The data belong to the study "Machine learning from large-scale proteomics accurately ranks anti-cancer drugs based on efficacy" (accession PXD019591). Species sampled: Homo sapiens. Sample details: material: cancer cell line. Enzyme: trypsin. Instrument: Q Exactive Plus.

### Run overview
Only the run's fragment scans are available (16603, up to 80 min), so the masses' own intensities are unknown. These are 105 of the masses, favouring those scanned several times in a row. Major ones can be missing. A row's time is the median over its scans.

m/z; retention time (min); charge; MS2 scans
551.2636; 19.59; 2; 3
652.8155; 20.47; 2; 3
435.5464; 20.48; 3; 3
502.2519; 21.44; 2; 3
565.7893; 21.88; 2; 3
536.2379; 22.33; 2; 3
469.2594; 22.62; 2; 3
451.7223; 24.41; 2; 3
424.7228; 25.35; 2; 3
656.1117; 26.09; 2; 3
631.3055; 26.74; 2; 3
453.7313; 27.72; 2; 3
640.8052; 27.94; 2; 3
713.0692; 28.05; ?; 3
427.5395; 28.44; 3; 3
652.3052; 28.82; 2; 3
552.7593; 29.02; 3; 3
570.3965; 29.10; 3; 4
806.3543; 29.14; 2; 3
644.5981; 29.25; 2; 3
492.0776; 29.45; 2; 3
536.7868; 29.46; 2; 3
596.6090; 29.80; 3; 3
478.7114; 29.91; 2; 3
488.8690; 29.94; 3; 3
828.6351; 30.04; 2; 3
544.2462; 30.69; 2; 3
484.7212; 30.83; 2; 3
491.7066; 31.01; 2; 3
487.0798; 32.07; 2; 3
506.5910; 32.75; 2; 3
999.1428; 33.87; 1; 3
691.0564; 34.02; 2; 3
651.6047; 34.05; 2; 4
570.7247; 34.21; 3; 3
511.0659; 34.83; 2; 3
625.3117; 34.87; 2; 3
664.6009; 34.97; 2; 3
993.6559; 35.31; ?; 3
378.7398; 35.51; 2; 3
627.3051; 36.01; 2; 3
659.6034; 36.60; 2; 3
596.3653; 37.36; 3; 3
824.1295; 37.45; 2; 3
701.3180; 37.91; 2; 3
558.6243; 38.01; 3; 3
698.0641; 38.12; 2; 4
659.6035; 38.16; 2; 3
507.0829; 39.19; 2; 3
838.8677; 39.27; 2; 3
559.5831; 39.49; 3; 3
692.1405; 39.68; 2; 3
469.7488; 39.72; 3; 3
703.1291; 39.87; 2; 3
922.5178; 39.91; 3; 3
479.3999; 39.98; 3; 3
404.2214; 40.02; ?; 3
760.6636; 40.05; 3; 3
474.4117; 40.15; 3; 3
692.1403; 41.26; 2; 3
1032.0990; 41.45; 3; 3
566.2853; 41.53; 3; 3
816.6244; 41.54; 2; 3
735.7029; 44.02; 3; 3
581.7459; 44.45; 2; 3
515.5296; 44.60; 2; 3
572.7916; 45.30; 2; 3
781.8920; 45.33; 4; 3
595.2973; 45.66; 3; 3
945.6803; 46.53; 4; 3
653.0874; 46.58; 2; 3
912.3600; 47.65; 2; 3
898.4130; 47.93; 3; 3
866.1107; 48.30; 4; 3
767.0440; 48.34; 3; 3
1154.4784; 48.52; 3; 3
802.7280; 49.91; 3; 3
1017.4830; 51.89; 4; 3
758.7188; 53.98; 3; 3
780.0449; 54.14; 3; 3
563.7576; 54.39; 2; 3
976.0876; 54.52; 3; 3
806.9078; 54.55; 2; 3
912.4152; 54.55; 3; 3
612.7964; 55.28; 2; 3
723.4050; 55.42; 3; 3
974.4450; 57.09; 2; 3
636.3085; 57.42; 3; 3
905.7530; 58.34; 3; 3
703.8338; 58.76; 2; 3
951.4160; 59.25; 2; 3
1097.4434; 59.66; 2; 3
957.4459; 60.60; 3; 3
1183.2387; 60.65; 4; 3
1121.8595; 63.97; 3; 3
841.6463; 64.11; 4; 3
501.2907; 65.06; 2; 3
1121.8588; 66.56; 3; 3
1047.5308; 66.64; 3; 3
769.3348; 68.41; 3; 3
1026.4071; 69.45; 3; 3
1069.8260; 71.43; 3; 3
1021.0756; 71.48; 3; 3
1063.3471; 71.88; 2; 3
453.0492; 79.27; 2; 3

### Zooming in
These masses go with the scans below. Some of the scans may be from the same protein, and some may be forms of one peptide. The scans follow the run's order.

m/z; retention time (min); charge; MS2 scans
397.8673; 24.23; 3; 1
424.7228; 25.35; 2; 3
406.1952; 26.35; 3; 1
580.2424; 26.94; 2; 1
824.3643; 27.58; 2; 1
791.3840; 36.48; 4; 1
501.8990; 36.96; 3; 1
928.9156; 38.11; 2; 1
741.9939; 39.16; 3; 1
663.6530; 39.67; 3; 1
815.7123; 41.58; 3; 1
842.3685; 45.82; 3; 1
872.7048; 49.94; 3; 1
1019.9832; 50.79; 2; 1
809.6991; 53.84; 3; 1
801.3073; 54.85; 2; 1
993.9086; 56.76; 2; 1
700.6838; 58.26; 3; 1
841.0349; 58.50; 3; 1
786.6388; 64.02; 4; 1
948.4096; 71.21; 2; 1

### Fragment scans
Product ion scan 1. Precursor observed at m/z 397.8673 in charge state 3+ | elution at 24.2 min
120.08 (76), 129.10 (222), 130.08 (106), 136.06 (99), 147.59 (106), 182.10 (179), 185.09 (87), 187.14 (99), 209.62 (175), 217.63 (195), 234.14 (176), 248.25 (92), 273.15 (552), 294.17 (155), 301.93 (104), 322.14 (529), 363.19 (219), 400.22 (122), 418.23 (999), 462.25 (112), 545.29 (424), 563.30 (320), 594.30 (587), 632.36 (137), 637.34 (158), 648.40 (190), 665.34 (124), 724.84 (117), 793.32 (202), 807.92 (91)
Fragment annotation:
234.14: y2 +SK
418.23: y4 +PS
209.62: y4(2+)
632.36: y6 +TL
294.17: b2 +RH
147.59: b2(2+)
129.10: y1-H2O
130.08: y1-NH3
400.22: y4-H2O
363.19: b3-H3PO4
182.10: b3-H3PO4(2+)
462.25: b4-H3PO4
563.30: b5-H3PO4
322.14: b5-H2O(2+)
185.09: internal-PS
Putative peptide: RHS(+79.97)VTLPSSK
Chance of being right: 0.98

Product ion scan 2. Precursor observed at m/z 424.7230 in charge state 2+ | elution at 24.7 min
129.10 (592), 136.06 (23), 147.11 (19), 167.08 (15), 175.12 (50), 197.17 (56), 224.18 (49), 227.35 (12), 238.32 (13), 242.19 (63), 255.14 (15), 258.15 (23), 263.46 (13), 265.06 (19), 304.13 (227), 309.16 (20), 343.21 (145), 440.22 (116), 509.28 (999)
Fragment annotation:
175.12: y1 +R
343.21: y3 +PA
304.13: y5(2+) +PS(+79.97)
242.19: b2 +KL
509.28: y5-H3PO4
255.14: y5-H3PO4(2+)
224.18: b2-H2O
265.06: internal-PS(+79.97)
Putative peptide: KLPS(+79.97)PAR
Chance of being right: 0.45

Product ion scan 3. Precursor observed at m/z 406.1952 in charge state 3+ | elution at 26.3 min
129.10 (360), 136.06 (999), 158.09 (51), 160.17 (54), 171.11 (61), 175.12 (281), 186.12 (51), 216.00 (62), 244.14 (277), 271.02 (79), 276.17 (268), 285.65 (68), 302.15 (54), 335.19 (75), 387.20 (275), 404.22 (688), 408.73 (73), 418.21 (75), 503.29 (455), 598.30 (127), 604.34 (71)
Fragment annotation:
175.12: y1 +R
276.17: y2 +T
404.22: y3 +Q
503.29: y4 +V
604.34: y5 +T
186.12: b2 +GK
158.09: y1-NH3
387.20: y3-NH3
418.21: b4-H3PO4
Putative peptide: GKYS(+79.97)PTVQTR
Chance of being right: 0.95

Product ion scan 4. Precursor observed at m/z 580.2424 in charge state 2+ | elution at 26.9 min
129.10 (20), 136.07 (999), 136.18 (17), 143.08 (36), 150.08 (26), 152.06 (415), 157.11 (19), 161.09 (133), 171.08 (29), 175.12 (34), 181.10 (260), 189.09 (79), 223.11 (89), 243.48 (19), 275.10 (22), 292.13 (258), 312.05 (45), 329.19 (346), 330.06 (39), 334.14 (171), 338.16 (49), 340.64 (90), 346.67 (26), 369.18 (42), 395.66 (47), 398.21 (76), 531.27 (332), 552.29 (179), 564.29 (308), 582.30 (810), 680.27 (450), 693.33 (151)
Fragment annotation:
175.12: y1 +R
329.19: y3 +PG
680.27: y6 +PSS(+79.97)
340.64: y6(2+)
189.09: b2 +TS
157.11: y1-H2O
398.21: y4-H3PO4
582.30: y6-H3PO4
395.66: y7-H2O(2+)
171.08: b2-H2O
334.14: b3-H2O
161.09: a2
292.13: internal-YQ
Putative peptide: TSYQPSS(+79.97)PGR
Chance of being right: 0.95

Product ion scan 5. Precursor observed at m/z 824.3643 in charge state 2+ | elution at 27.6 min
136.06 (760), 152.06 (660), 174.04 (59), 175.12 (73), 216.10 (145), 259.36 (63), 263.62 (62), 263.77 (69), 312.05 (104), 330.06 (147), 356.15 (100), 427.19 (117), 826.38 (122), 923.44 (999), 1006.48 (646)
Fragment annotation:
175.12: y1 +R
826.38: y8
923.44: y9 +P
216.10: b2 +SQ
1006.48: y10-H3PO4
356.15: b4-H2O
427.19: b5-H2O
Putative peptide: SQSAAVT(+79.97)PSSTTSSTR
Chance of being right: 0.85

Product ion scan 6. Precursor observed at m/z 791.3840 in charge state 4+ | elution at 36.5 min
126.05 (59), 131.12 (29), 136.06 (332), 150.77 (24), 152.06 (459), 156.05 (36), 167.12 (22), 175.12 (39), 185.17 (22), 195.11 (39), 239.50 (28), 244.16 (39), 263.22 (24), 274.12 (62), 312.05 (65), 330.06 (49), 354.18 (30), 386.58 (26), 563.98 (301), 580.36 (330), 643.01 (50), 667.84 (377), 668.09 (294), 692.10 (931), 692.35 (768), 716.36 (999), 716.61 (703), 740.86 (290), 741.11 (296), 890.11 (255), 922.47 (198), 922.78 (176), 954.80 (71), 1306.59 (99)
Fragment annotation: no ion series assigned
Putative peptide: unknown

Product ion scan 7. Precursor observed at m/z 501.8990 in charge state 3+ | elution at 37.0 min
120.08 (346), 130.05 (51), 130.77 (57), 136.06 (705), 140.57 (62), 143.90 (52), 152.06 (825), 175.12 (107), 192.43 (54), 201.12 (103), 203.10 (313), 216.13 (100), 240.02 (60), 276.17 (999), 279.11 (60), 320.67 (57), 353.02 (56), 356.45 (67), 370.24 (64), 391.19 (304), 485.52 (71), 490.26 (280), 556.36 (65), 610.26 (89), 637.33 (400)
Fragment annotation:
175.12: y1 +R
276.17: y2 +T
391.19: y3 +D
490.26: y4 +V
637.33: y5 +F
216.13: b2 +KS
610.26: b5 +S(+79.97)IN
120.08: Imm-F
Putative peptide: KSS(+79.97)INEQFVDTR
Chance of being right: 0.75
Also possible: KS(+79.97)SINEQFVDTR (prob. 0.20)

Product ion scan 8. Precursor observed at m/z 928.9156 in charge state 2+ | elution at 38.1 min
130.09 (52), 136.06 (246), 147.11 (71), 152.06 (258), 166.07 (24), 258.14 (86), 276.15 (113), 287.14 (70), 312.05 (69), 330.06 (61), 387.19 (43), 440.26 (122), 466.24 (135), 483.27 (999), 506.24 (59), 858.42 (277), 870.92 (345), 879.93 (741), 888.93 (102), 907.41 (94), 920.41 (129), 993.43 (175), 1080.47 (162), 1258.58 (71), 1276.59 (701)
Fragment annotation: no ion series assigned
Putative peptide: unknown

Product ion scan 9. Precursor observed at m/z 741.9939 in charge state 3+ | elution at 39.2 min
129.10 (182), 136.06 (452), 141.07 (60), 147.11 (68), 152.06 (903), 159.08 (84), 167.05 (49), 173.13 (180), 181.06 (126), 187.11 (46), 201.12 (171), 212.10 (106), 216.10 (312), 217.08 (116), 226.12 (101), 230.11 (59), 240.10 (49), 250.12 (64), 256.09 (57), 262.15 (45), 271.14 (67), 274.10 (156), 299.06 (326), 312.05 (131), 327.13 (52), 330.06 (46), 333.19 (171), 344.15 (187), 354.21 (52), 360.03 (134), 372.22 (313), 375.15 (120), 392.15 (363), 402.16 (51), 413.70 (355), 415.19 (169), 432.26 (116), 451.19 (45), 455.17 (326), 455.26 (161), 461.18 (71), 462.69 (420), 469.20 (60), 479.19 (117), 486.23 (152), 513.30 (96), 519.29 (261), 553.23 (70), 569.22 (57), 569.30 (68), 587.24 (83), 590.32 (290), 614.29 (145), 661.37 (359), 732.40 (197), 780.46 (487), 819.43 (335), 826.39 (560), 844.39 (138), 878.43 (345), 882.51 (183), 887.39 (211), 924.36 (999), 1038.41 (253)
Fragment annotation:
147.11: y1 +K
372.22: y3 +PQ
924.36: y7
462.69: y7(2+)
1038.41: y8 +N
216.10: b2 +SQ
344.15: b3 +Q
415.19: b4 +A
486.23: b5 +A
614.29: b6 +Q
887.39: b9 +SAD
129.10: y1-H2O
354.21: y3-H2O
455.26: y4-H3PO4
569.30: y5-H3PO4
826.39: y7-H3PO4
413.70: y7-H3PO4(2+)
327.13: b3-NH3
469.20: b5-NH3
256.09: internal-SAD-H2O
271.14: internal-QAA
274.10: internal-SAD
402.16: internal-QSAD
Putative peptide: SQQAAQSADVSLNPC(+57.02)NT(+79.97)PQK
Chance of being right: 0.99

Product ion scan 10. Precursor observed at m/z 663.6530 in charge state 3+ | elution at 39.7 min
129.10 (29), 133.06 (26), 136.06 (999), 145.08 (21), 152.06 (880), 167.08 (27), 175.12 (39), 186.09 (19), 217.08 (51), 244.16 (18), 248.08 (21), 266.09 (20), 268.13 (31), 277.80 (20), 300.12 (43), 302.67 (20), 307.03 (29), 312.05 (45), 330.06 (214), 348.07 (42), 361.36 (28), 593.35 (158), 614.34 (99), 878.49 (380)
Fragment annotation:
175.12: y1 +R
593.35: y5
878.49: y8 +PST
217.08: b2 +TD
300.12: b3-H2O
Putative peptide: TDTAVQATGS(+79.97)VPSTPIAHR
Chance of being right: 0.25
Also possible: TDT(+79.97)AVQATGSVPSTPIAHR (prob. 0.20); TDTAVQAT(+79.97)GSVPSTPIAHR (prob. 0.15)

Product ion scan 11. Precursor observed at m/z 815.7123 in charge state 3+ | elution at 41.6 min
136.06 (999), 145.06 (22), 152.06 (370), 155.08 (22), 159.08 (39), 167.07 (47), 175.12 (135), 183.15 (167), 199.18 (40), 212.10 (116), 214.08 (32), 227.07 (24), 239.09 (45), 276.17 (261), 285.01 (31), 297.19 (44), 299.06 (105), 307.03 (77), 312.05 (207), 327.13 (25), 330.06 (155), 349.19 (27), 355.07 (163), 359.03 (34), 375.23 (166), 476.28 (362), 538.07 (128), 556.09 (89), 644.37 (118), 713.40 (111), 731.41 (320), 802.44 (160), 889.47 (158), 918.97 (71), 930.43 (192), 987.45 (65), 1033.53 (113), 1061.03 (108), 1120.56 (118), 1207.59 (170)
Fragment annotation:
175.12: y1 +R
276.17: y2 +T
375.23: y3 +V
476.28: y4 +T
987.45: y9
159.08: b2 +AS
930.43: b12
644.37: y6-H3PO4
731.41: y7-H3PO4
802.44: y8-H3PO4
889.47: y9-H3PO4
1033.53: y11-H3PO4
1120.56: y12-H3PO4
1207.59: y13-H3PO4
212.10: b3-H2O
145.06: internal-SG
155.08: internal-GP
Putative peptide: ASASGSGAQVGGPISSGSSASS(+79.97)VTVTR
Chance of being right: 0.80
Also possible: ASASGSGAQVGGPISSGSSAS(+79.97)SVTVTR (prob. 0.15)

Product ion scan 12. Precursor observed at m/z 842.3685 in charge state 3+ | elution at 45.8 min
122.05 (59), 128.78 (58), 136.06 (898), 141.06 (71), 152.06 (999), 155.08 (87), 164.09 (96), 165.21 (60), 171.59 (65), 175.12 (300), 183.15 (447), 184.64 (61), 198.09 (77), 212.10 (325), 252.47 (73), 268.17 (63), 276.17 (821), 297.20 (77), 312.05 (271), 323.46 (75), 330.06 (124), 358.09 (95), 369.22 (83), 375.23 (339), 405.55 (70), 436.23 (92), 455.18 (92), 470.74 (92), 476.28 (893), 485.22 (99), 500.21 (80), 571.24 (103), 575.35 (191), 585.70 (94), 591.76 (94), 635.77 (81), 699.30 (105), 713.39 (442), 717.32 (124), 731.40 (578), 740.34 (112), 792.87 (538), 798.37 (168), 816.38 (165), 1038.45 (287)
Fragment annotation:
175.12: y1 +R
276.17: y2 +T
375.23: y3 +V
476.28: y4 +T
575.35: y5 +V
717.32: b9
816.38: b10 +V
731.40: y7-H3PO4
485.22: y9-H3PO4(2+)
141.06: b2-H2O
212.10: b3-H2O
500.21: b7-H2O
699.30: b9-H2O
798.37: b10-H2O
155.08: internal-GP
268.17: internal-GPI
Putative peptide: ASASGSGAQVGGPISSGSS(+79.97)ASS(+79.97)VTVTR
Chance of being right: 0.15
Also possible: ASASGSGAQVGGPISSGS(+79.97)SASS(+79.97)VTVTR (prob. 0.15); ASASGSGAQVGGPISS(+79.97)GSSASS(+79.97)VTVTR (prob. 0.10); ASASGSGAQVGGPIS(+79.97)SGSSASS(+79.97)VTVTR (prob. 0.10)

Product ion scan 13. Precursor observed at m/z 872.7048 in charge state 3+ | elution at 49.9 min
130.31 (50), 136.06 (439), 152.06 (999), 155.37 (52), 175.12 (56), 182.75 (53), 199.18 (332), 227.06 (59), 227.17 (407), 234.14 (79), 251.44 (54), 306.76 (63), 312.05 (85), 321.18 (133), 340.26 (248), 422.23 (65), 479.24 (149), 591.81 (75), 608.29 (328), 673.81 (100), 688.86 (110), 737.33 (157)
Fragment annotation:
234.14: y2 +SK
321.18: y3 +S
422.23: y4 +T
479.24: y5 +G
608.29: y6 +E
737.33: y7 +E
227.17: b2 +IL
340.26: b3 +L
199.18: a2
Putative peptide: ILLVDS(+79.97)PGM(+15.99)GNADDEQQEEGTSSK
Chance of being right: 0.90

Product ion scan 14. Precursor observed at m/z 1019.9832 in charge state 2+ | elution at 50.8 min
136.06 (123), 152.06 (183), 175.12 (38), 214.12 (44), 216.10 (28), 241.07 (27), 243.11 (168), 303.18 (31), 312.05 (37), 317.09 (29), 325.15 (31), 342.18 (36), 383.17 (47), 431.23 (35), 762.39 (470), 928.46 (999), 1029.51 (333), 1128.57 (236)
Fragment annotation:
175.12: y1 +R
303.18: y2 +Q
431.23: y3 +Q
762.39: y6 +PSF
214.12: b2 +VN
342.18: b3 +Q
928.46: y8-H3PO4
1029.51: y9-H3PO4
1128.57: y10-H3PO4
325.15: b3-NH3
216.10: internal-QS
243.11: internal-NQ
Putative peptide: VNQSALEAVTPS(+79.97)PSFQQR
Chance of being right: 0.95

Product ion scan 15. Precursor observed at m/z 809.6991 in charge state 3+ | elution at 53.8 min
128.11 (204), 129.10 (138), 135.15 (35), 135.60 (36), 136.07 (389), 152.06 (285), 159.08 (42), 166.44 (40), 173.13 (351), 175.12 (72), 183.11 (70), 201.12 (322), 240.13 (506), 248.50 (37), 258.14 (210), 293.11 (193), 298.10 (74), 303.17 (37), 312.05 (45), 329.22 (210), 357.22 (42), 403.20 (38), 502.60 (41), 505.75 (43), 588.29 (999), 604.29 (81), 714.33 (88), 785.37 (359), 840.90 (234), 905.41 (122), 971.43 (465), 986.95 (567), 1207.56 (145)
Fragment annotation:
175.12: y1 +R
303.17: y2 +Q
588.29: y5 +PGM
201.12: b2 +VT
258.14: b3 +G
357.22: b4 +V
714.33: y7-H3PO4
785.37: y8-H3PO4
971.43: y10-H3PO4
1207.56: y12-H3PO4
604.29: y12-H3PO4(2+)
840.90: y16-H3PO4(2+)
986.95: y18-H3PO4(2+)
183.11: b2-H2O
240.13: b3-H2O
173.13: a2
329.22: a4
159.08: internal-TG
293.11: internal-YE
298.10: internal-C(+57.02)H
Putative peptide: VTGVYELSLC(+57.02)HVADAGS(+79.97)PGMQR
Chance of being right: 0.99

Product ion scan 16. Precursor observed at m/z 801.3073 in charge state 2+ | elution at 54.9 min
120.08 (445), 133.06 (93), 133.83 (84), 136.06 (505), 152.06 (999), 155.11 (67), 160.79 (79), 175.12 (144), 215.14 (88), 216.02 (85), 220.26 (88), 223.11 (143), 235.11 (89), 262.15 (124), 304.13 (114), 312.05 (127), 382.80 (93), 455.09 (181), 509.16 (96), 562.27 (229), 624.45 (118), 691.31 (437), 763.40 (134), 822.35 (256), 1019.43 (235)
Fragment annotation:
175.12: y1 +R
262.15: y2 +S
562.27: y4 +NW
691.31: y5 +E
822.35: y6 +M
235.11: b2 +FS
1019.43: y8-H3PO4
304.13: b3-H2O
120.08: Imm-F
Putative peptide: FSSYS(+79.97)QMENWSR
Chance of being right: 0.90
Also possible: FSS(+79.97)YSQMENWSR (prob. 0.05)

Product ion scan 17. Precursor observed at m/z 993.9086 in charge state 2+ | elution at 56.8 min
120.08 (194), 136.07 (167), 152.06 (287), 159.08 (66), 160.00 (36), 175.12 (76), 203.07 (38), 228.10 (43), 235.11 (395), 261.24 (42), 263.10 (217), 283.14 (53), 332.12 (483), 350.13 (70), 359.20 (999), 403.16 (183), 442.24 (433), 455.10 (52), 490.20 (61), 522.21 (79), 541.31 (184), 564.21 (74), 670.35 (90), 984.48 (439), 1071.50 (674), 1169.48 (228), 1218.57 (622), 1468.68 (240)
Fragment annotation:
175.12: y1 +R
359.20: y3 +PS
1169.48: y10
263.10: b2 +DF
350.13: b3 +S
442.24: y4-H3PO4
522.21: y4-H2O
541.31: y5-H3PO4
670.35: y6-H3PO4
984.48: y9-H3PO4
1071.50: y10-H3PO4
1218.57: y11-H3PO4
332.12: b3-H2O
403.16: b4-H2O
490.20: b5-H2O
235.11: a2
159.08: internal-SA
120.08: Imm-F
Putative peptide: DFSASYFSGEQEVT(+79.97)PSR
Chance of being right: 0.95

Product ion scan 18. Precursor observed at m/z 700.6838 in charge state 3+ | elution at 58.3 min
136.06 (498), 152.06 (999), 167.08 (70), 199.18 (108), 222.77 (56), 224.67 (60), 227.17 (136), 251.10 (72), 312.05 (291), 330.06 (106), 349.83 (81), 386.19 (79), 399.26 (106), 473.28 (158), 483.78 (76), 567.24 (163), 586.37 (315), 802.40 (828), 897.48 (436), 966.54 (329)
Fragment annotation:
473.28: y4
586.37: y5 +I
227.17: b2 +IL
399.26: b4 +AT
966.54: y9-H3PO4
483.78: y9-H3PO4(2+)
802.40: y15-H3PO4(2+)
199.18: a2
567.24: internal-PPQED
Putative peptide: ILATPPQEDAPS(+79.97)VDIANIR
Chance of being right: 0.90

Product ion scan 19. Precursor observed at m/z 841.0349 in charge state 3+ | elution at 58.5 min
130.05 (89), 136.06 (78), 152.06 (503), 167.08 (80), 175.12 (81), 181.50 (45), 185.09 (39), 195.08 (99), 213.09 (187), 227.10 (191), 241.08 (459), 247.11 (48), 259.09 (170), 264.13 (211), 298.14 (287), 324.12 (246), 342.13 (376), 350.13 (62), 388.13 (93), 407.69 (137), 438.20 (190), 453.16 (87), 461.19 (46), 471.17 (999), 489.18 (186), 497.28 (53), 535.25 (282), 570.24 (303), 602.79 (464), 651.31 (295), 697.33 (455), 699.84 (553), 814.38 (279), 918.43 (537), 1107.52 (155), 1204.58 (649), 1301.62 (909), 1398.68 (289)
Fragment annotation:
175.12: y1 +R
697.33: y5
1107.52: y9
1204.58: y10 +P
602.79: y10(2+)
1301.62: y11 +P
651.31: y11(2+)
1398.68: y12 +P
699.84: y12(2+)
130.05: b1 +(+42.01)-S
259.09: b2 +E
388.13: b3 +E
489.18: b4 +T
918.43: y17-H3PO4(2+)
241.08: b2-H2O
471.17: b4-H2O
570.24: b5-H2O
227.10: internal-PE
298.14: internal-PEA
Putative peptide: (+42.01)-SEETVPEAAS(+79.97)PPPPQGQPYFDR
Chance of being right: 0.99

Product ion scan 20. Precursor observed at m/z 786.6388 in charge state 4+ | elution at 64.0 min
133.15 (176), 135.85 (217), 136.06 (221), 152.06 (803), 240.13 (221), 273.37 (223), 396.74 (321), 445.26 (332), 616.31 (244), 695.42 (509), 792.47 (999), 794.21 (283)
Fragment annotation:
695.42: y7
792.47: y8 +P
396.74: y8(2+)
445.26: y9(2+) +P
240.13: b3-H3PO4
Putative peptide: LS(+79.97)GINEIPRPFS(+79.97)PPVTSNTSPPPAAPLAR
Chance of being right: 0.15
Also possible: LSGINEIPRPFS(+79.97)PPVTSNTS(+79.97)PPPAAPLAR (prob. 0.10); LS(+79.97)GINEIPRPFSPPVTSNTS(+79.97)PPPAAPLAR (prob. 0.10)

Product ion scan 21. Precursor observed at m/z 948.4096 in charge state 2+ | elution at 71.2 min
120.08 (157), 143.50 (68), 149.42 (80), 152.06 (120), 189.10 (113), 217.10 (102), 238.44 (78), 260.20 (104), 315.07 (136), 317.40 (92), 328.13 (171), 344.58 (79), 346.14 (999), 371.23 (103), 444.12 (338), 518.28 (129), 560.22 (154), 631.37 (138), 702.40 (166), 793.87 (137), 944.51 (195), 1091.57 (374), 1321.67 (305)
Fragment annotation:
260.20: y2 +IK
518.28: y4 +EE
631.37: y5 +L
702.40: y6 +A
944.51: y8 +NQ
1091.57: y9 +F
1321.67: y11 +TE
315.07: b2 +S(+79.97)F
444.12: b3 +E
371.23: y3-H2O
217.10: b2-H3PO4
346.14: b3-H3PO4
120.08: Imm-F
Putative peptide: S(+79.97)FEMTEFNQALEEIK
Chance of being right: 0.99

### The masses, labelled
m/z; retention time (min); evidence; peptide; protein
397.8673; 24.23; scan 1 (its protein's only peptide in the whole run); RHS(+79.97)VTLPSSK; ZFP36L1 (rests on one peptide)
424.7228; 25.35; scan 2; KLPS(+79.97)PAR (only a guess); KIF1A, if the peptide is right
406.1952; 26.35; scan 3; GKYS(+79.97)PTVQTR; PPL
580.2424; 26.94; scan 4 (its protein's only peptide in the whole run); TSYQPSS(+79.97)PGR; TRIM29 (rests on one peptide)
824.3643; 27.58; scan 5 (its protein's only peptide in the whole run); SQSAAVT(+79.97)PSSTTSSTR; ADRM1 (rests on one peptide)
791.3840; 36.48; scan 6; unassigned; -
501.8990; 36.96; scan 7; KSS(+79.97)INEQFVDTR (site uncertain); FRMD4B
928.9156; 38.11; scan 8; unassigned; -
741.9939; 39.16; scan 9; SQQAAQSADVSLNPC(+57.02)NT(+79.97)PQK; CENPF
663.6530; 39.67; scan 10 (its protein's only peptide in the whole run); TDTAVQATGS(+79.97)VPSTPIAHR (only a guess); NDE1, if the peptide is right (rests on one peptide)
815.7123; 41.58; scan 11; ASASGSGAQVGGPISSGSSASS(+79.97)VTVTR (site uncertain); LMNA
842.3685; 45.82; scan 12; ASASGSGAQVGGPISSGSS(+79.97)ASS(+79.97)VTVTR (only a guess); LMNA, if the peptide is right
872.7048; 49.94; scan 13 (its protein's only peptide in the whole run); ILLVDS(+79.97)PGM(+15.99)GNADDEQQEEGTSSK; GTF3C4 (rests on one peptide)
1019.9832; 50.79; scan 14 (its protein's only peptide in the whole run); VNQSALEAVTPS(+79.97)PSFQQR; APPL1 (rests on one peptide)
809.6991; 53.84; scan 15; VTGVYELSLC(+57.02)HVADAGS(+79.97)PGMQR; KIF1A
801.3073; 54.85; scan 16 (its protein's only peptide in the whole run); FSSYS(+79.97)QMENWSR (site uncertain); PKP1 (rests on one peptide)
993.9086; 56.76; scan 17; DFSASYFSGEQEVT(+79.97)PSR; CENPF
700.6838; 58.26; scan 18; ILATPPQEDAPS(+79.97)VDIANIR; TKT
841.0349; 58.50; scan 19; (+42.01)-SEETVPEAAS(+79.97)PPPPQGQPYFDR; ADD2
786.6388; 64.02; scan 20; LS(+79.97)GINEIPRPFS(+79.97)PPVTSNTSPPPAAPLAR (only a guess); FCHO2, if the peptide is right
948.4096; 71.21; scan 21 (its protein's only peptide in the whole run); S(+79.97)FEMTEFNQALEEIK; RIOK2 (rests on one peptide)

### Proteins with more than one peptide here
- Scans 9 and 17: 2 peptides of Centromere protein F (CENPF, P49454). These scans cover residues 128-147 and 240-256 of its 3114 residues.